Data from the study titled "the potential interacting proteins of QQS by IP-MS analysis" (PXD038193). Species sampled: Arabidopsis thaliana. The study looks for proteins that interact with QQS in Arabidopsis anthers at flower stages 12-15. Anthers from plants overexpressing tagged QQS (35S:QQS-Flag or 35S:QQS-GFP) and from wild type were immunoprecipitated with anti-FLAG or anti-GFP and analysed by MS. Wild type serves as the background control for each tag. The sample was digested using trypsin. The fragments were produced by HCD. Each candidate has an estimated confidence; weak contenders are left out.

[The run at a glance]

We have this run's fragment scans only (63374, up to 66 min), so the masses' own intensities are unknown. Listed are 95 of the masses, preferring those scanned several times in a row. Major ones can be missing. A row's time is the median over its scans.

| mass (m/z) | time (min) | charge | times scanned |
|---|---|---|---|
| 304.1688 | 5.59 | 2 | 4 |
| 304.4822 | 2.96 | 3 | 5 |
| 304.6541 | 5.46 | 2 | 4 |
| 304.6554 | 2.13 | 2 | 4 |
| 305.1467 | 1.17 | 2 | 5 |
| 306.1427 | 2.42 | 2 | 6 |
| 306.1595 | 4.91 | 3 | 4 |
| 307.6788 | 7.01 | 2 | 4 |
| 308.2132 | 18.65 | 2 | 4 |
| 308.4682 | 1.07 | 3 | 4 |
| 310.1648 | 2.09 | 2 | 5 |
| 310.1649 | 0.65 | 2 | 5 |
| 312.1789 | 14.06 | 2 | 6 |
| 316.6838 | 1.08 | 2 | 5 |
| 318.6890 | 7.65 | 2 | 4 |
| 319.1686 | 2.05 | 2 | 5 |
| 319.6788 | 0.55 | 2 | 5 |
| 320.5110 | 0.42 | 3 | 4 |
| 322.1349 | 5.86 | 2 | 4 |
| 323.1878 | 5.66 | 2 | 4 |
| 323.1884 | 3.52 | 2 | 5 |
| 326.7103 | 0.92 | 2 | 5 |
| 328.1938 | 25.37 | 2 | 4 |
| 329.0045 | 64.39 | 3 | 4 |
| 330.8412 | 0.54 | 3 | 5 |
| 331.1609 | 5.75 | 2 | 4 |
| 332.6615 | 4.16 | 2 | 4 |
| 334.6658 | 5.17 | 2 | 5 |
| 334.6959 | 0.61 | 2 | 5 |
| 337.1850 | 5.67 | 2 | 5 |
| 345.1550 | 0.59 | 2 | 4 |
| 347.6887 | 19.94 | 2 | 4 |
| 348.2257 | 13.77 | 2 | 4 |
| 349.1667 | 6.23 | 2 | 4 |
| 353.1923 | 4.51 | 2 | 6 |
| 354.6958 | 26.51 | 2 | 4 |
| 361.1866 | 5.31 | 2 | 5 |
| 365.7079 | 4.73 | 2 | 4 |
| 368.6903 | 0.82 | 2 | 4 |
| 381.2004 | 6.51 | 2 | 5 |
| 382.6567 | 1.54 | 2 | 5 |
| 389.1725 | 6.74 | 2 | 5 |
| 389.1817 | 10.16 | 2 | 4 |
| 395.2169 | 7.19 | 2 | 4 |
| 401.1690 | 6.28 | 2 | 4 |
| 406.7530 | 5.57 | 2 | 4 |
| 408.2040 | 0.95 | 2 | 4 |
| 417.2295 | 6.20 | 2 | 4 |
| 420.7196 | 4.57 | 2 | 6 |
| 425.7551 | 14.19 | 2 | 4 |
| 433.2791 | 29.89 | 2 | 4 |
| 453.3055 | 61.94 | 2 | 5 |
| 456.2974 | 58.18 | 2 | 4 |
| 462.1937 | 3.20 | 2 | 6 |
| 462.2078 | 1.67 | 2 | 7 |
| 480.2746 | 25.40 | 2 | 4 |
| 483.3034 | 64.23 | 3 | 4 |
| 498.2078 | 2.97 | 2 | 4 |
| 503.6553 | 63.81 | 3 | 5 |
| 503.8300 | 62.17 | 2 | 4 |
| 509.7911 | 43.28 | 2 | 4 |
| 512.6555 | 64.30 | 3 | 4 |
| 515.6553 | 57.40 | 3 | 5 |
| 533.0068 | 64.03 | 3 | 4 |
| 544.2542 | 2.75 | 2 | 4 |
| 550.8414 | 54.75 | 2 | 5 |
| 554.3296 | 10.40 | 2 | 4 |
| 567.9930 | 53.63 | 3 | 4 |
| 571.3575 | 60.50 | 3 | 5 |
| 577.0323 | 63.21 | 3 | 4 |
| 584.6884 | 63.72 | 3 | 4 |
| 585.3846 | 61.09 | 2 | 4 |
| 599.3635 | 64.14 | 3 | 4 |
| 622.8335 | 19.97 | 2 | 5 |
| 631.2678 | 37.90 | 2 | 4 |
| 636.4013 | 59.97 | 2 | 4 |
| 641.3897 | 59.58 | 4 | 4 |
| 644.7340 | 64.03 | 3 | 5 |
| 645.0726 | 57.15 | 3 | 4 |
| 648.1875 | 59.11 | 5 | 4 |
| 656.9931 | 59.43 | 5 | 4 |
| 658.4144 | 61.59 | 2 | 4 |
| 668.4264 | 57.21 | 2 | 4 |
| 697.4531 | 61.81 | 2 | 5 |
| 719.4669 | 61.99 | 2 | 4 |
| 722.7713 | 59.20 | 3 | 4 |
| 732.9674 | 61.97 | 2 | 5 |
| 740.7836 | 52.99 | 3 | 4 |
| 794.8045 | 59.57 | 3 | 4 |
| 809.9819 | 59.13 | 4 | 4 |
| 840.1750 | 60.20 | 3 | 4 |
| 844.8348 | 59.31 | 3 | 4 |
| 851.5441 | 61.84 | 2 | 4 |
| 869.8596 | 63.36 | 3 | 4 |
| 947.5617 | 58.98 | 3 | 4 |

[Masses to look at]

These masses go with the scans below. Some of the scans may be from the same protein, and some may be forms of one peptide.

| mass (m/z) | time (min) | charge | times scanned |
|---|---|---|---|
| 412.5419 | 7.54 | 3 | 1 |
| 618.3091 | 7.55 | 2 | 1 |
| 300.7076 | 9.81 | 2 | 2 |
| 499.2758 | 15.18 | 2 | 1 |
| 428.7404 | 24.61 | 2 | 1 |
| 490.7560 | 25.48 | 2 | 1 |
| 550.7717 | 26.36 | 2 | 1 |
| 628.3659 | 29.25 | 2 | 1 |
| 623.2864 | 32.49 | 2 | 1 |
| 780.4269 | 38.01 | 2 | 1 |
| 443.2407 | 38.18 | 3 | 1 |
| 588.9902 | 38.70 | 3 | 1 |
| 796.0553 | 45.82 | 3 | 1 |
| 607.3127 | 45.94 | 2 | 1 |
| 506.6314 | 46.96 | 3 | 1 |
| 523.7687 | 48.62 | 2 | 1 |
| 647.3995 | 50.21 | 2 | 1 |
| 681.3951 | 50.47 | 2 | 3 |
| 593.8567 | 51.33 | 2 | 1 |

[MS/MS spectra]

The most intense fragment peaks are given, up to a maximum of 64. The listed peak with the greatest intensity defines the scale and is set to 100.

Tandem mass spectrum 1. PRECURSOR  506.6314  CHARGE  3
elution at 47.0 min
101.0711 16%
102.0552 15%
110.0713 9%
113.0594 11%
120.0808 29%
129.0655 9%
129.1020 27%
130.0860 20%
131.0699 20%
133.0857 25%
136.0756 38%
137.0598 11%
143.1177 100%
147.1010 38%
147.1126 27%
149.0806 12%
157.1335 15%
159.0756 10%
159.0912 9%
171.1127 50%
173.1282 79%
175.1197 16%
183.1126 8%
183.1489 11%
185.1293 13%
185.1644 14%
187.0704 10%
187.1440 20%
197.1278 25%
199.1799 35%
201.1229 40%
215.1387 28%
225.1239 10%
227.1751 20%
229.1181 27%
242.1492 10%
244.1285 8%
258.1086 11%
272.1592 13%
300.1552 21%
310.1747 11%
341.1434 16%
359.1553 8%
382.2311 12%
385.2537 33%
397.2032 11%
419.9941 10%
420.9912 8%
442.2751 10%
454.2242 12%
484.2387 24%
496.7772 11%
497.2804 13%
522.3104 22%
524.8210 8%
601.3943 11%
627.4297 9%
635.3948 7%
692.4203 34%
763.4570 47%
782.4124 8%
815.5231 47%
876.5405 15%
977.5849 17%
Assigned peaks: 175.1197 = y1+ +R; 385.2537 = y3+ +PL; 522.3104 = y4+ +H; 635.3948 = y5+ +L; 692.4203 = y6+ +G; 763.4570 = y7+ +A; 382.2311 = y7++; 876.5405 = y8+ +I; 977.5849 = y9+ +T; 524.8210 = y10++ +A; 171.1127 = b2+ +AV; 143.1177 = a2+; 242.1492 = int(IAG); 244.1285 = int(AAT); 258.1086 = int(DAA); 300.1552 = int(LDA); 359.1553 = int(DAAT); 110.0713 = imm H
Putative peptide: AVLDAATIAGLHPLR (confident)
Source protein: Heat shock 70 kDa protein 14 (HSP70-14, Q9S7C0)

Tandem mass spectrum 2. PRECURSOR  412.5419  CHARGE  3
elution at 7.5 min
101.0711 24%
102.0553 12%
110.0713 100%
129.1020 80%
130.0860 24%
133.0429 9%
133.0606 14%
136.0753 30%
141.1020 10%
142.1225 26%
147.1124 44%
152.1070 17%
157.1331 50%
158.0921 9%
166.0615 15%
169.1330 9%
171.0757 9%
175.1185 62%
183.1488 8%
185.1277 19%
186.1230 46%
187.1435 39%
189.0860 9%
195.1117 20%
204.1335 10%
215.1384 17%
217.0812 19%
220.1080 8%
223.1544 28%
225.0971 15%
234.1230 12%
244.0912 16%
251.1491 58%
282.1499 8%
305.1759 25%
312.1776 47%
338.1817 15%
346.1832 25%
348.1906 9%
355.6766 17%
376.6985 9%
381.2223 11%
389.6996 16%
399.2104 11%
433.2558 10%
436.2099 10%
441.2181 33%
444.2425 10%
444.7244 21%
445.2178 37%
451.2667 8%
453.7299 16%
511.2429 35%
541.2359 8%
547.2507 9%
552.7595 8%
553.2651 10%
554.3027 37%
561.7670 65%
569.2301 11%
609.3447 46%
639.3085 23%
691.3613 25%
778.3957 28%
Assigned peaks: 175.1185 = y1+ +R; 312.1776 = y2+ +H; 441.2181 = y3+ +E; 554.3027 = y4+ +I; 691.3613 = y5+ +H; 346.1832 = y5++; 778.3957 = y6+ +S; 389.6996 = y6++; 453.7299 = y7++ +Q; 511.2429 = y8++ +D; 561.7670 = y9++ +T; 215.1384 = b2+ +LT; 158.0921 = y1-NH3+; 444.7244 = y7-H2O++; 445.2178 = y7-NH3++; 552.7595 = y9-H2O++; 187.1435 = a2+; 189.0860 = int(TD-CO); 217.0812 = int(TD); 223.1544 = int(HI-CO); 225.0971 = int(SH); 244.0912 = int(DQ); 251.1491 = int(HI); 338.1817 = int(SHI); 101.0711 = imm Q; 102.0553 = imm E; 110.0713 = imm H; 553.2651 = y9-H2O++ 13C
Putative peptide: LTDQSHIEHR (confident)
Source protein: Protein DJ-1 homolog B (DJ1B, Q9MAH3)

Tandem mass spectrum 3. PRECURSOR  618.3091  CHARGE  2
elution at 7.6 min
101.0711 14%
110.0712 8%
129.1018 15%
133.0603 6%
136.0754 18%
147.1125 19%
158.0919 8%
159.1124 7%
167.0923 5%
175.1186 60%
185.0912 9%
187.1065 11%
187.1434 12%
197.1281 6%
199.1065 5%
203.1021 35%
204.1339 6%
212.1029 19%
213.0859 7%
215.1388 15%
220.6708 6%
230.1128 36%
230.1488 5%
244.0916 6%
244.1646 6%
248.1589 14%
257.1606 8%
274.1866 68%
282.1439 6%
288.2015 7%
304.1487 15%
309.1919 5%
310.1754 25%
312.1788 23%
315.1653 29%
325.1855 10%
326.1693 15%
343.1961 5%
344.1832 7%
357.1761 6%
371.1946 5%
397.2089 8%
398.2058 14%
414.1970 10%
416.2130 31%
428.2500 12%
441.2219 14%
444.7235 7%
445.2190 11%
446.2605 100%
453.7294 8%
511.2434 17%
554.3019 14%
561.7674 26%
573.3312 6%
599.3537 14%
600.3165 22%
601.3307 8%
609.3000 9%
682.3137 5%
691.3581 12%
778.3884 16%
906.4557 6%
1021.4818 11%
Same neutral mass as scan 2, at another charge and at about the same time. Recurring here: scan 2's y2+, y3+, y4+, y5+, y6+, y7++, y8++ and y9++.
Assigned peaks: 175.1186 = y1+ +R; 312.1788 = y2+ +H; 441.2219 = y3+ +E; 554.3019 = y4+ +I; 691.3581 = y5+ +H; 778.3884 = y6+ +S; 906.4557 = y7+ +Q; 453.7294 = y7++; 1021.4818 = y8+ +D; 511.2434 = y8++; 561.7674 = y9++ +T; 215.1388 = b2+ +LT; 682.3137 = b6+; 398.2058 = b7++ +I; 158.0919 = y1-NH3+; 444.7235 = y7-H2O++; 445.2190 = y7-NH3++; 197.1281 = b2-H2O+; 187.1434 = a2+; 609.3000 = prec-H2O++; 101.0711 = imm Q; 110.0712 = imm H
Putative peptide: LTDQSHIEHR (confident)
Source protein: Protein DJ-1 homolog B (DJ1B, Q9MAH3)

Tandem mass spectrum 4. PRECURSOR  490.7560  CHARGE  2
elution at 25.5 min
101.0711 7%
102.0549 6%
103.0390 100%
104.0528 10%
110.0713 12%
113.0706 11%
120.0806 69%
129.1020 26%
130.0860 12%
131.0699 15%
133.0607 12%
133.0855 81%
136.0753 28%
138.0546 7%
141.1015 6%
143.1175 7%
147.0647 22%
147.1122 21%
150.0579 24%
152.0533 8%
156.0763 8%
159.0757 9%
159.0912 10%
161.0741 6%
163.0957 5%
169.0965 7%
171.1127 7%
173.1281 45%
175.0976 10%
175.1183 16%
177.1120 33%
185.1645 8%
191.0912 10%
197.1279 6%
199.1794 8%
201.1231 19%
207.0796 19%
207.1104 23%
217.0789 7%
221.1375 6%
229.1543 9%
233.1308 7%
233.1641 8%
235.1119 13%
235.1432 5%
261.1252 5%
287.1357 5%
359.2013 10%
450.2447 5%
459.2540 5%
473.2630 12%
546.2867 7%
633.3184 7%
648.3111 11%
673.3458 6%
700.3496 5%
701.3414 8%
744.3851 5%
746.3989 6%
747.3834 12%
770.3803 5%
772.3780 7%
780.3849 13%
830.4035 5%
Assigned peaks: 147.1122 = y1+ +K; 546.2867 = y5+; 633.3184 = y6+ +S; 780.3849 = y7+ +F; 201.1231 = b2+ +SL; 129.1020 = y1-H2O+; 130.0860 = y1-NH3+; 173.1281 = a2+; 101.0711 = imm Q; 120.0806 = imm F
Putative peptide: SLFSDVQGK (confident)
Source protein: Golgi SNAP receptor complex member 1-2 (GOS12, O22151)

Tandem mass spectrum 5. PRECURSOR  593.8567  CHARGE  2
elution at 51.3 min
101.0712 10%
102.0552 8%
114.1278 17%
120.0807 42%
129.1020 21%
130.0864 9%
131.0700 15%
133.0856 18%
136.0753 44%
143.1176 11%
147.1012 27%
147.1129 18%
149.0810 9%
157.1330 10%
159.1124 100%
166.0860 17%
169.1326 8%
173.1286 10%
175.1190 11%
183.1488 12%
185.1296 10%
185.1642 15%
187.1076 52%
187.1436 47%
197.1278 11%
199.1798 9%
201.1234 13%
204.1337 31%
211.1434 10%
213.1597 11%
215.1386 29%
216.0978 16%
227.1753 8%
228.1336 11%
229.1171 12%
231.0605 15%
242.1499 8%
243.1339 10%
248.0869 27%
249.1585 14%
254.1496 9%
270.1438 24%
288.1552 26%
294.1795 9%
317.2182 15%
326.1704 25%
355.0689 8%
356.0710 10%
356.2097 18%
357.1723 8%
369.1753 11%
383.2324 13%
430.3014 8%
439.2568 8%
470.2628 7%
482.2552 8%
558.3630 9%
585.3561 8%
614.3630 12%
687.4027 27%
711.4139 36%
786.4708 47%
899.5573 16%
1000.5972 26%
Assigned peaks: 147.1129 = y1+ +K; 204.1337 = y2+ +G; 317.2182 = y3+ +L; 430.3014 = y4+ +L; 558.3630 = y5+ +Q; 687.4027 = y6+ +E; 786.4708 = y7+ +V; 899.5573 = y8+ +L; 1000.5972 = y9+ +T; 187.1076 = b2+ +SV; 288.1552 = b3+ +T; 129.1020 = y1-H2O+; 130.0864 = y1-NH3+; 270.1438 = b3-H2O+; 383.2324 = b4-H2O+; 159.1124 = a2+; 470.2628 = int(LVEQ); 101.0712 = imm Q; 102.0552 = imm E
Putative peptide: SVTLVEQLLGK (confident)
Source protein: Protein DJ-1 homolog B (DJ1B, Q9MAH3)

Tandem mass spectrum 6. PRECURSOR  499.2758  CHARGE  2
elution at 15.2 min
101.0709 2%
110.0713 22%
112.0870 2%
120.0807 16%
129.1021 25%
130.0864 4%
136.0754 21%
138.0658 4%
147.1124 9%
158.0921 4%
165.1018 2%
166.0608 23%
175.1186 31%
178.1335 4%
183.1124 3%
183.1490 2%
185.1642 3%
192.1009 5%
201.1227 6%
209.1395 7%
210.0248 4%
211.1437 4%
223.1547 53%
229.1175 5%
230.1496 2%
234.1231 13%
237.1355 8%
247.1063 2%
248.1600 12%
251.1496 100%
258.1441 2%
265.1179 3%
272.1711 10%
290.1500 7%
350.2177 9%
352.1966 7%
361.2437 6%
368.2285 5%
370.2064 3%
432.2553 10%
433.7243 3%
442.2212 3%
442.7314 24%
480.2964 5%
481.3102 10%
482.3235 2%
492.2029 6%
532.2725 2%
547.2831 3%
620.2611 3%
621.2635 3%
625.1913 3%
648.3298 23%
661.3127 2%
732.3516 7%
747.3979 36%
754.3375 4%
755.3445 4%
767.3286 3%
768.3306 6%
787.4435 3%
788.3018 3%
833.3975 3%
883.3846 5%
Assigned peaks: 175.1186 = y1+ +R; 432.2553 = y4+ +LSG; 547.2831 = y5+ +D; 648.3298 = y6+ +T; 747.3979 = y7+ +V; 442.7314 = y8++ +H; 251.1496 = b2+ +IH; 350.2177 = b3+ +V; 158.0921 = y1-NH3+; 433.7243 = y8-H2O++; 223.1547 = a2+; 183.1124 = int(VT-H2O); 201.1227 = int(VT); 209.1395 = int(HV-CO); 229.1175 = int(DL); 237.1355 = int(HV); 258.1441 = int(LSG); 110.0713 = imm H; 112.0870 = imm R-NH3
Putative peptide: IHVTDLSGR (confident)
Source protein: Small ribosomal subunit protein uS11z (RPS14A, Q9SIH0) (or a close relative)

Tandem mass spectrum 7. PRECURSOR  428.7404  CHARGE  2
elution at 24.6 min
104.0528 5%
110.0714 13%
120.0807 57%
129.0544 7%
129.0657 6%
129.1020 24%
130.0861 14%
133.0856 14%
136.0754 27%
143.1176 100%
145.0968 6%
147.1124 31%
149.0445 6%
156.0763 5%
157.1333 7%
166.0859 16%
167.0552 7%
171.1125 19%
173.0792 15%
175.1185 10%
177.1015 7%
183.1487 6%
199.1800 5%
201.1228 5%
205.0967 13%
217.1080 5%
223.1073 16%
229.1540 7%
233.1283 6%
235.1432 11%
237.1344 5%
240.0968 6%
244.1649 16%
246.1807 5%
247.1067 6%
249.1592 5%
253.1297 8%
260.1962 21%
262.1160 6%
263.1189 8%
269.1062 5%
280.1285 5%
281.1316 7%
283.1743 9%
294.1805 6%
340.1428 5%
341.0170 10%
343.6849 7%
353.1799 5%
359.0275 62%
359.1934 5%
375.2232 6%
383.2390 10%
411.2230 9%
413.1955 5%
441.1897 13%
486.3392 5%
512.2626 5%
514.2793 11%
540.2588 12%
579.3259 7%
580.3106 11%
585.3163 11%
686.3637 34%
Assigned peaks: 147.1124 = y1+ +K; 246.1807 = y2+ +V; 383.2390 = y3+ +H; 514.2793 = y4+ +M; 585.3163 = y5+ +A; 686.3637 = y6+ +T; 343.6849 = y6++; 171.1125 = b2+ +GI; 129.1020 = y1-H2O+; 130.0861 = y1-NH3+; 229.1540 = y2-NH3+; 143.1176 = a2+; 244.1649 = a3+; 340.1428 = int(AMH); 441.1897 = int(TAMH); 104.0528 = imm M; 110.0714 = imm H
Putative peptide: GITAMHVK (confident)
Source protein: Small ribosomal subunit protein uS11z (RPS14A, Q9SIH0) (or a close relative)

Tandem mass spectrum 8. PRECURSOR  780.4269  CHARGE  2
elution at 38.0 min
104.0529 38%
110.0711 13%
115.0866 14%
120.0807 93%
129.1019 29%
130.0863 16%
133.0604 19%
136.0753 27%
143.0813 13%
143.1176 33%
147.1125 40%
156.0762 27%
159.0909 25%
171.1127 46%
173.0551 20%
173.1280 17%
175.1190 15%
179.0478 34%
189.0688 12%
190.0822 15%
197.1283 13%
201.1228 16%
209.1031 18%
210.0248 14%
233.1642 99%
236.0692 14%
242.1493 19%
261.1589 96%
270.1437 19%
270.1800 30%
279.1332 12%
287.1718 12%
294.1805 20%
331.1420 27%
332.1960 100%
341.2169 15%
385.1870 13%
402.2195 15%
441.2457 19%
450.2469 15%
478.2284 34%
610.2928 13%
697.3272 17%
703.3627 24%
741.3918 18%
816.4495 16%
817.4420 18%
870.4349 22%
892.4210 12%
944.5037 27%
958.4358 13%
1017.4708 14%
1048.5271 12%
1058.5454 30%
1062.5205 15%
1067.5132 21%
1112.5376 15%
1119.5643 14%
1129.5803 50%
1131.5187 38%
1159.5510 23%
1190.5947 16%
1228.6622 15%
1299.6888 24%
Assigned peaks: 147.1125 = y1+ +K; 703.3627 = y6+; 816.4495 = y7+ +I; 944.5037 = y9+ +GA; 1058.5454 = y10+ +N; 1129.5803 = y11+ +A; 1228.6622 = y12+ +V; 1299.6888 = y13+ +A; 261.1589 = b2+ +FI; 332.1960 = b3+ +A; 129.1019 = y1-H2O+; 130.0863 = y1-NH3+; 233.1642 = a2+; 242.1493 = int(AVA); 120.0807 = imm F
Putative peptide: FIAVANGAINEDVVK (confident)
Source protein: Glycine--tRNA ligase, chloroplastic/mitochondrial 2 (EDD1, Q8L785)

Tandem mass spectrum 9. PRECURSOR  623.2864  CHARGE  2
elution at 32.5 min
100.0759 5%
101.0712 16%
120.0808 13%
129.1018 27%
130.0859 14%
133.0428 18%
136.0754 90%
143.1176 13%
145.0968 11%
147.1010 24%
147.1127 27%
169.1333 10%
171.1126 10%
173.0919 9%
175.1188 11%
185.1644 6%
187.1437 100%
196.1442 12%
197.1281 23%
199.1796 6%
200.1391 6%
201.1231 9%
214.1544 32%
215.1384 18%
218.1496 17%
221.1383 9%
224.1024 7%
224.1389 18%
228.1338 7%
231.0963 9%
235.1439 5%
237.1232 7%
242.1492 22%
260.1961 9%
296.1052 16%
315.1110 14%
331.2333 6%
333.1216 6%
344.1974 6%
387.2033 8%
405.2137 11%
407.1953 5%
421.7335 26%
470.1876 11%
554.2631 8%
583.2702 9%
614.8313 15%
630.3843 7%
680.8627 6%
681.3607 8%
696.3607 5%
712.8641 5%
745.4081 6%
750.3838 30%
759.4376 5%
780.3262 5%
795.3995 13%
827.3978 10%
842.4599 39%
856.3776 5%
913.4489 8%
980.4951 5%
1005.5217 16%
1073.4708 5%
Assigned peaks: 147.1127 = y1+ +K; 407.1953 = y3+ +ME; 554.2631 = y4+ +F; 750.3838 = y6+ +PV; 913.4489 = y7+ +Y; 1073.4708 = y8+ +C(cam); 173.0919 = b2+ +AT; 333.1216 = b3+ +C(cam); 129.1018 = y1-H2O+; 130.0859 = y1-NH3+; 315.1110 = b3-H2O+; 145.0968 = a2+; 344.1974 = int(PVF); 120.0808 = imm F; 133.0428 = imm C(cam); 136.0754 = imm Y
Putative peptide: ATC(cam)YPVFMEK (confident)
Source protein: Protein DJ-1 homolog B (DJ1B, Q9MAH3)

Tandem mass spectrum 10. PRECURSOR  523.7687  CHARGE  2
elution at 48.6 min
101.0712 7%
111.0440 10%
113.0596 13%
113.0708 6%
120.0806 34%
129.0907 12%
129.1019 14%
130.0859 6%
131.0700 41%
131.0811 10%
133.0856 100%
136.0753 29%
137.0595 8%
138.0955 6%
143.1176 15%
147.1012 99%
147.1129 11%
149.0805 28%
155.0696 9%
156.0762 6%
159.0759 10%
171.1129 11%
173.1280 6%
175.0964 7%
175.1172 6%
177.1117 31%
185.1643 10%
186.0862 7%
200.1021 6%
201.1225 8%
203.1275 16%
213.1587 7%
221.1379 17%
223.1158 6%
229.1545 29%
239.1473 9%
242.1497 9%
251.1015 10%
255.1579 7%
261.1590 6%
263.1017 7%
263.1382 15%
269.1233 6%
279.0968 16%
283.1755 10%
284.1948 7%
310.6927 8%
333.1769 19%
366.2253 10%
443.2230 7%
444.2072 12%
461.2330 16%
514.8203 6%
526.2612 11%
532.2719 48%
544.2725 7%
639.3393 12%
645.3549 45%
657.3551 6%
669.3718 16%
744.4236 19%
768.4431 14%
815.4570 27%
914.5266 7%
Assigned peaks: 175.1172 = y1+ +R; 669.3718 = y5+; 768.4431 = y6+ +V; 279.0968 = b2+ +YD; 251.1015 = a2+; 120.0806 = imm F; 136.0753 = imm Y
Putative peptide: YDVFLSFR (doubtful); or YDVFISFR (doubtful)
I/L variants: identical fragment masses.
Source protein: Toll/interleukin-1 receptor-like protein (TIR, Q9SSN3), if the peptide is right

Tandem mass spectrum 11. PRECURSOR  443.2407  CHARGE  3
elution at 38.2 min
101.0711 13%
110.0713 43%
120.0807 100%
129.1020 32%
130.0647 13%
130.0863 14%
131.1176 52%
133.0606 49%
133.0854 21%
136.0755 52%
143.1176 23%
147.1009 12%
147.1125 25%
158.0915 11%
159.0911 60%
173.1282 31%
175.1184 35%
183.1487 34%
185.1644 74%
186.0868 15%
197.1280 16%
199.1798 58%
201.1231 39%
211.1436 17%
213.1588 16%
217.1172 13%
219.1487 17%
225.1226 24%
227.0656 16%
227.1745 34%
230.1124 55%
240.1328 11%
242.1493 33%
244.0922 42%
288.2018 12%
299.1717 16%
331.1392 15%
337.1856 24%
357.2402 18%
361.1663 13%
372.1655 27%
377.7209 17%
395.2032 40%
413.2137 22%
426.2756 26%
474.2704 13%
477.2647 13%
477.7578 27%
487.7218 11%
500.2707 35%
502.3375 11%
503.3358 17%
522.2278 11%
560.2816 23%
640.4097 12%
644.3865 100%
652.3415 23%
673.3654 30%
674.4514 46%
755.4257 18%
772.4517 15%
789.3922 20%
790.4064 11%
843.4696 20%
Assigned peaks: 147.1125 = y1+ +K; 413.2137 = y3+ +HE; 560.2816 = y4+ +F; 673.3654 = y5+ +L; 337.1856 = y5++; 843.4696 = y7+ +GI; 244.0922 = b2+ +DQ; 129.1020 = y1-H2O+; 130.0863 = y1-NH3+; 395.2032 = y3-H2O+; 477.2647 = y8-H2O++; 477.7578 = y8-NH3++; 227.0656 = b2-NH3+; 299.1717 = int(LQG); 101.0711 = imm Q; 110.0713 = imm H; 120.0807 = imm F
Putative peptide: DQLQGILFHEK (confident)
Source protein: Glycine--tRNA ligase, chloroplastic/mitochondrial 2 (EDD1, Q8L785)

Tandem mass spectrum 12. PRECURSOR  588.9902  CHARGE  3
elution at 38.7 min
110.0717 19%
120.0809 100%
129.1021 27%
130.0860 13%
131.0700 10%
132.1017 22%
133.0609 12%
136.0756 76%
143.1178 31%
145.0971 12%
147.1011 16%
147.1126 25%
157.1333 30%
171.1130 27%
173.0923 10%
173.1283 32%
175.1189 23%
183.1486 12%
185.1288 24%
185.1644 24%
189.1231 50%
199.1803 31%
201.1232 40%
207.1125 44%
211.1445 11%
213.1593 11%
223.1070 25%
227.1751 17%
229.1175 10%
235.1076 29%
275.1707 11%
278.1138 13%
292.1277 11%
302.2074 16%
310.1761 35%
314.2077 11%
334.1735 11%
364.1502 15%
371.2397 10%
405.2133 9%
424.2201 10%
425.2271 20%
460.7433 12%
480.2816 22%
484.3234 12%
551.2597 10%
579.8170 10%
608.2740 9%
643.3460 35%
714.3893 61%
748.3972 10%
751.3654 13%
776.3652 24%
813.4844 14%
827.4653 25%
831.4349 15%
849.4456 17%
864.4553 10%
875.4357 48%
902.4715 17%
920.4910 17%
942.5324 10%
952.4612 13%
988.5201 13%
Assigned peaks: 147.1126 = y1+ +K; 310.1761 = y2+ +Y; 480.2816 = y4+ +GI; 643.3460 = y5+ +Y; 827.4653 = y7+ +LA; 227.1751 = b2+ +LI; 129.1021 = y1-H2O+; 130.0860 = y1-NH3+; 748.3972 = b7-H2O+; 849.4456 = b8-H2O+; 425.2271 = b8-H2O++; 920.4910 = b9-H2O+; 460.7433 = b9-H2O++; 199.1803 = a2+; 292.1277 = int(AYG); 334.1735 = int(YGI); 405.2133 = int(LAYG); 110.0717 = imm H; 136.0756 = imm Y
Putative peptide: LIHETTATALAYGIYK (fairly confident)
Source protein: Heat shock 70 kDa protein 14 (HSP70-14, Q9S7C0) (or a close relative)

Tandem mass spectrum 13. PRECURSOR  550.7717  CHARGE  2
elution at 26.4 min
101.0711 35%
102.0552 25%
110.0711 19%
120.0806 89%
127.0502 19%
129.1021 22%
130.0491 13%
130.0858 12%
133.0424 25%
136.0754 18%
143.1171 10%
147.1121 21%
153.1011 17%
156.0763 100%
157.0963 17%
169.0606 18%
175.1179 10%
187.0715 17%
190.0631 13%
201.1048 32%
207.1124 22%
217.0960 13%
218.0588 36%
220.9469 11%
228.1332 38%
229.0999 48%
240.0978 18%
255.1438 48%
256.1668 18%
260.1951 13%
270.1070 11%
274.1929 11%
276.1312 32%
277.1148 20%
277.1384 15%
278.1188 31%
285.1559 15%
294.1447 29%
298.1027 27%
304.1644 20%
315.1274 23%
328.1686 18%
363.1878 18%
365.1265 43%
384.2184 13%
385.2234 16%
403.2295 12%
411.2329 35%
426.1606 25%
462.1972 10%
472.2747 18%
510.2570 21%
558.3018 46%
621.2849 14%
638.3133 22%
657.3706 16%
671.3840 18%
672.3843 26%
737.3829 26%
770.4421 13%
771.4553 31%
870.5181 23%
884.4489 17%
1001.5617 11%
Assigned peaks: 156.0763 = y1+ +H; 255.1438 = y2+ +V; 411.2329 = y4+ +GV; 558.3018 = y5+ +F; 657.3706 = y6+ +V; 187.0715 = b2+ +EG; 169.0606 = b2-H2O+; 298.1027 = b3-H2O+; 426.1606 = b4-H2O+; 102.0552 = a1+; 256.1668 = int(GVV); 304.1644 = int(VFG); 315.1274 = int(GEQ); 403.2295 = int(VFGV); 101.0711 = imm Q; 110.0711 = imm H; 120.0806 = imm F
Putative peptide: EGEQVFGVVH (confident)
Source protein: Small ribosomal subunit protein uS11z (RPS14A, Q9SIH0) (or a close relative)

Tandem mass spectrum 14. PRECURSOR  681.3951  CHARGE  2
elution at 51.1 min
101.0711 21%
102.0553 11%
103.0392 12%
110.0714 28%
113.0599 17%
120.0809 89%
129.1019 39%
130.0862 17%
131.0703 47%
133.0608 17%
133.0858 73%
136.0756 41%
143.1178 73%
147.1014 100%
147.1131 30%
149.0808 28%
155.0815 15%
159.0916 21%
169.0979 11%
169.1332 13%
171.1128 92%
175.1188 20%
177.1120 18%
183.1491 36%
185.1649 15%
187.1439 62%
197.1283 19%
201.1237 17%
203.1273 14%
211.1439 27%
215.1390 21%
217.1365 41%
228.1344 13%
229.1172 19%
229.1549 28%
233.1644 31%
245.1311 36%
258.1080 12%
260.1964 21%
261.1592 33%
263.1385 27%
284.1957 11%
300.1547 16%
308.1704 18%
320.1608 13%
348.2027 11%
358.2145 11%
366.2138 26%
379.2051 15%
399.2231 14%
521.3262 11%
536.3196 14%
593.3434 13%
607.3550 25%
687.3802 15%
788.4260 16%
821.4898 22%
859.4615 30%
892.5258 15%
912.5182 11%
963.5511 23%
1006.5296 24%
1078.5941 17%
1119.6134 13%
Against scan 1, this peptide measures about 156.10 Da lighter. Recurring here: scan 1's b2+. Moved by the same mass: scan 1's y3+ to 229.1549 (y2+ here), y4+ to 366.2138 (y3+ here), y6+ to 536.3196 (y5+ here), y7+ to 607.3550 (y6+ here), y9+ to 821.4898 (y8+ here).
Assigned peaks: 229.1549 = y2+ +PL; 366.2138 = y3+ +H; 536.3196 = y5+ +GL; 607.3550 = y6+ +A; 821.4898 = y8+ +TI; 892.5258 = y9+ +A; 1078.5941 = y11+ +DA; 171.1128 = b2+ +AV; 284.1957 = b3+ +L; 399.2231 = b4+ +D; 211.1439 = y2-H2O+; 348.2027 = y3-H2O+; 143.1178 = a2+; 258.1080 = int(DAA); 300.1547 = int(LDA); 308.1704 = int(GLH); 110.0714 = imm H
Putative peptide: AVLDAATIAGLHPL (confident)
Source protein: Heat shock 70 kDa protein 14 (HSP70-14, Q9S7C0) (or a close relative)

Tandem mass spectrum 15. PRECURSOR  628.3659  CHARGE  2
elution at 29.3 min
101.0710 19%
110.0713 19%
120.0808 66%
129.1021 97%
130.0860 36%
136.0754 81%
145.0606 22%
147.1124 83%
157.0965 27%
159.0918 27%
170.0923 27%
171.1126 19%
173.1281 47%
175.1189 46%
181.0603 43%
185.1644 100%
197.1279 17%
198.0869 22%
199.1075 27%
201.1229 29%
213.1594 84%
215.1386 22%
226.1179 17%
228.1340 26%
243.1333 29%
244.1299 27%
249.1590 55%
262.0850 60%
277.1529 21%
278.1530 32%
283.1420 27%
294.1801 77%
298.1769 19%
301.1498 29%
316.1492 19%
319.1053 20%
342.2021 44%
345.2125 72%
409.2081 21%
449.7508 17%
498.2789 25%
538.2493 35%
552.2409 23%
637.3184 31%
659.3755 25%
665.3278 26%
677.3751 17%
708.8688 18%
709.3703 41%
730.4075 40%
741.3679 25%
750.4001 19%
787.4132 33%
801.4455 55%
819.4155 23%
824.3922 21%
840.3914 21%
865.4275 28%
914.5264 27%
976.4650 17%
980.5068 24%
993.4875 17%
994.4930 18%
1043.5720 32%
Assigned peaks: 147.1124 = y1+ +K; 345.2125 = y3+ +PT; 659.3755 = y6+ +SVQ; 730.4075 = y7+ +A; 801.4455 = y8+ +A; 914.5264 = y9+ +L; 1043.5720 = y10+ +E; 213.1594 = b2+ +VL; 342.2021 = b3+ +E; 129.1021 = y1-H2O+; 130.0860 = y1-NH3+; 185.1644 = a2+; 101.0710 = imm Q
Putative peptide: VLELAASVQPTK (confident)
Source protein: Glycine--tRNA ligase, chloroplastic/mitochondrial 2 (EDD1, Q8L785)

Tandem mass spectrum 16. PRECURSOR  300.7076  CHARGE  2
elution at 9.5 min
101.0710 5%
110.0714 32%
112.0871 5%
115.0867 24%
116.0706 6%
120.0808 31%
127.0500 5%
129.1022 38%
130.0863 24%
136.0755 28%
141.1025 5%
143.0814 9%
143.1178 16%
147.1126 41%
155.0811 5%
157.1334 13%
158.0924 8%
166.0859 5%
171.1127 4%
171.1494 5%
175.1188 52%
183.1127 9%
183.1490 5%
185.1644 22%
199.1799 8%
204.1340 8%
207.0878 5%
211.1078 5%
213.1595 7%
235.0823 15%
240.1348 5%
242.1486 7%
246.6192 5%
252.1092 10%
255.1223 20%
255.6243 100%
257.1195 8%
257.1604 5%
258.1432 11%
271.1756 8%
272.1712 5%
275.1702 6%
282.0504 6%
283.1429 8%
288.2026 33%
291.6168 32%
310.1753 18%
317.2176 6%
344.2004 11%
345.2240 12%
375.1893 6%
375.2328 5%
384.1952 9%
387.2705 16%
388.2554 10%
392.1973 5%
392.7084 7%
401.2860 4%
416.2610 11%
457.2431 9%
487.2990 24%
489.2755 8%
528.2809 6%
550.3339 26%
Assigned peaks: none made
Putative peptide: no peptide assigned

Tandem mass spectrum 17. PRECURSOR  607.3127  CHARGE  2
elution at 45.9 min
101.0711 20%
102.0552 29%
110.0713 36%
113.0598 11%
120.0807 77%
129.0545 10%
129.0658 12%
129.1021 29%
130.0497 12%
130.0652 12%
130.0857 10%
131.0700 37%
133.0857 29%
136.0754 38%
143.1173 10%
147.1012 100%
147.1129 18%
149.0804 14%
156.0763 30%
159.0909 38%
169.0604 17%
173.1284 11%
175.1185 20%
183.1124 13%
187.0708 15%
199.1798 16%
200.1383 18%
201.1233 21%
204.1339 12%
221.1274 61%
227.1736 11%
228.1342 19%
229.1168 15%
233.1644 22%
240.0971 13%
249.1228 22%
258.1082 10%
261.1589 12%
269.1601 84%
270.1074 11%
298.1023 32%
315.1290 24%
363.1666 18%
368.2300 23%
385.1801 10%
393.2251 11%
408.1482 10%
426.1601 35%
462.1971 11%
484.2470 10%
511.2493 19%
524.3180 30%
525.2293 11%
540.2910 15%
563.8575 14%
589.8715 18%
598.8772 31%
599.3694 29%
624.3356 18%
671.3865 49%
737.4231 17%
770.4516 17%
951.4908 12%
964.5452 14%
Relative to scan 13, the neutral mass is about 113.08 Da heavier. Shared peaks include that scan's b2+. Shifted by that mass: that scan's y1+ to 269.1601 (y2+ here), y2+ to 368.2300 (y3+ here), y4+ to 524.3180 (y5+ here), y5+ to 671.3865 (y6+ here), y6+ to 770.4516 (y7+ here).
Assigned peaks: 269.1601 = y2+ +HI; 368.2300 = y3+ +V; 524.3180 = y5+ +GV; 671.3865 = y6+ +F; 770.4516 = y7+ +V; 187.0708 = b2+ +EG; 169.0604 = b2-H2O+; 298.1023 = b3-H2O+; 426.1601 = b4-H2O+; 525.2293 = b5-H2O+; 102.0552 = a1+; 315.1290 = int(GEQ); 393.2251 = int(GVVH); 101.0711 = imm Q; 110.0713 = imm H; 120.0807 = imm F
Putative peptide: EGEQVFGVVHI (confident)
Source protein: Small ribosomal subunit protein uS11z (RPS14A, Q9SIH0) (or a close relative)

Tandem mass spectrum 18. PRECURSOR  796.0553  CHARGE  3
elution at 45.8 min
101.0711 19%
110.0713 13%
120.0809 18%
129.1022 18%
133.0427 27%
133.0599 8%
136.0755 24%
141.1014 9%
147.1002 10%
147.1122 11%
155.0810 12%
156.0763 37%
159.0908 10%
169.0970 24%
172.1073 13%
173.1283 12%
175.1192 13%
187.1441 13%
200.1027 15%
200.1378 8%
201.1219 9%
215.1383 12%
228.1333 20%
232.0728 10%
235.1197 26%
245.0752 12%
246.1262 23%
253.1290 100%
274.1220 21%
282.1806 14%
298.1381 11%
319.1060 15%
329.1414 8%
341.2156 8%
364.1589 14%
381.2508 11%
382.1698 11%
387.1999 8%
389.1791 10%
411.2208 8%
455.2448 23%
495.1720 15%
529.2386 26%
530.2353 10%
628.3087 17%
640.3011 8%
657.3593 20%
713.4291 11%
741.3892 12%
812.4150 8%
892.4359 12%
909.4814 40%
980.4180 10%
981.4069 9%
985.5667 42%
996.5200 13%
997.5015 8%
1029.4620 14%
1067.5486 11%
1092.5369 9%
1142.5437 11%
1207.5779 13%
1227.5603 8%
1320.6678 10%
Assigned peaks: 156.0763 = y1+ +H; 253.1290 = y2+ +P; 382.1698 = y3+ +E; 529.2386 = y4+ +F; 628.3087 = y5+ +V; 741.3892 = y6+ +L; 812.4150 = y7+ +A; 909.4814 = y8+ +P; 455.2448 = y8++; 996.5200 = y9+ +S; 1067.5486 = y10+ +A; 200.1027 = b2+ +QA; 329.1414 = b3+ +E; 235.1197 = y2-H2O+; 364.1589 = y3-H2O+; 640.3011 = b6-H2O+; 1029.4620 = b10-NH3+; 1142.5437 = b11-NH3+; 101.0711 = a1+; 172.1073 = a2+; 141.1014 = int(PA-CO); 169.0970 = int(PA); 232.0728 = int(C(cam)A); 246.1262 = int(IC(cam)-CO); 274.1220 = int(IC(cam)); 282.1806 = int(PAL); 319.1060 = int(C(cam)AS); 381.2508 = int(PALV); 389.1791 = int(PYGA); 657.3593 = int(PALVFE); 110.0713 = imm H; 120.0809 = imm F; 133.0427 = imm C(cam); 136.0755 = imm Y
Putative peptide: QAESNKPYGAIC(cam)ASPALVFEPH (confident)
Source protein: Protein DJ-1 homolog B (DJ1B, Q9MAH3)

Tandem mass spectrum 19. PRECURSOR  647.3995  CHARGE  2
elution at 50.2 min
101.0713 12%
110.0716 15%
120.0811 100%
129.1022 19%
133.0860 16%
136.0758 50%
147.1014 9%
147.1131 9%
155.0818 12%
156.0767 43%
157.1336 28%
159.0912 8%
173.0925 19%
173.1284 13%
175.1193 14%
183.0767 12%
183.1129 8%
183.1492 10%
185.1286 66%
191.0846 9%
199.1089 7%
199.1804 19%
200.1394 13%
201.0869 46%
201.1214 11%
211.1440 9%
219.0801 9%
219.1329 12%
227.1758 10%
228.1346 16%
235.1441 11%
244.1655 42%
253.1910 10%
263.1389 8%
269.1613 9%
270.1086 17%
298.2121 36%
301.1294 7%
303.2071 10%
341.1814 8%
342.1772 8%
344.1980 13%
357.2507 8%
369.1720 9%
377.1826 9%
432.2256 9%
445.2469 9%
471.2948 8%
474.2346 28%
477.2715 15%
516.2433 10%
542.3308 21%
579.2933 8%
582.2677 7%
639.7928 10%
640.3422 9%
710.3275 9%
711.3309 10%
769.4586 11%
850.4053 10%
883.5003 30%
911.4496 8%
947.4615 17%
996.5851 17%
Assigned peaks: 147.1131 = y1+ +K; 244.1655 = y2+ +P; 357.2507 = y3+ +L; 471.2948 = y4+ +N; 542.3308 = y5+ +A; 769.4586 = y7+ +NI; 883.5003 = y8+ +N; 996.5851 = y9+ +L; 185.1286 = b2+ +LA; 298.2121 = b3+ +L; 129.1022 = y1-H2O+; 157.1336 = a2+; 342.1772 = int(LNN)
Putative peptide: LALLNNIANLPK (confident)
Source protein: Glycine--tRNA ligase, chloroplastic/mitochondrial 2 (EDD1, Q8L785)

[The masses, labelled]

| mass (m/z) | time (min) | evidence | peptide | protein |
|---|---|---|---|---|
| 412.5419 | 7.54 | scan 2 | LTDQSHIEHR | DJ1B |
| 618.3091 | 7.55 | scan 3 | LTDQSHIEHR | DJ1B |
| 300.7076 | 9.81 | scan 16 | unlabelled | - |
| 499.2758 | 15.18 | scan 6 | IHVTDLSGR | RPS14A (or a close relative) |
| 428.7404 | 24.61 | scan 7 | GITAMHVK | RPS14A (or a close relative) |
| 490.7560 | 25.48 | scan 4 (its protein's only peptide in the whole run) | SLFSDVQGK | GOS12 (rests on one peptide) |
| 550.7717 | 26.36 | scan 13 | EGEQVFGVVH | RPS14A (or a close relative) |
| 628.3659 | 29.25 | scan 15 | VLELAASVQPTK | EDD1 |
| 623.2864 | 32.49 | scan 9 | ATC(cam)YPVFMEK | DJ1B |
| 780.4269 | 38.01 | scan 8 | FIAVANGAINEDVVK | EDD1 |
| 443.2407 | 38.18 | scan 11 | DQLQGILFHEK | EDD1 |
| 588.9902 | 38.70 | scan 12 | LIHETTATALAYGIYK | HSP70-14 (or a close relative) |
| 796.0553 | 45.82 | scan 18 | QAESNKPYGAIC(cam)ASPALVFEPH | DJ1B |
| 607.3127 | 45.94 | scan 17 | EGEQVFGVVHI | RPS14A (or a close relative) |
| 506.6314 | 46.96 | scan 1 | AVLDAATIAGLHPLR | HSP70-14 |
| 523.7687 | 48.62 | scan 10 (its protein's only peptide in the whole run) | YDVFLSFR (only a guess) | TIR, if the peptide is right (rests on one peptide) |
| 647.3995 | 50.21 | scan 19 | LALLNNIANLPK | EDD1 |
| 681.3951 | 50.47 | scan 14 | AVLDAATIAGLHPL | HSP70-14 (or a close relative) |
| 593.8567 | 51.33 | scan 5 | SVTLVEQLLGK | DJ1B |

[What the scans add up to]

- Scans 1, 12 and 14: 3 peptides of Heat shock 70 kDa protein 14 (HSP70-14, Q9S7C0). These scans cover residues 155-185 of its 831 residues. 2 of the peptides could also come from a close relative.
- Scans 2, 3, 5, 9 and 18: 4 peptides of Protein DJ-1 homolog B (DJ1B, Q9MAH3). These scans cover residues 172-181, 212-222, 348-369 and 387-396 of its 438 residues.
- Scans 6, 7, 13 and 17: 4 peptides of Small ribosomal subunit protein uS11z (RPS14A, Q9SIH0). These scans cover residues 22-32, 41-49 and 88-95 of its 150 residues. Each could also come from a close relative.
- Scans 8, 11, 15 and 19: 4 peptides of Glycine--tRNA ligase, chloroplastic/mitochondrial 2 (EDD1, Q8L785). These scans cover residues 679-693, 724-734, 883-894 and 1045-1056 of its 1067 residues.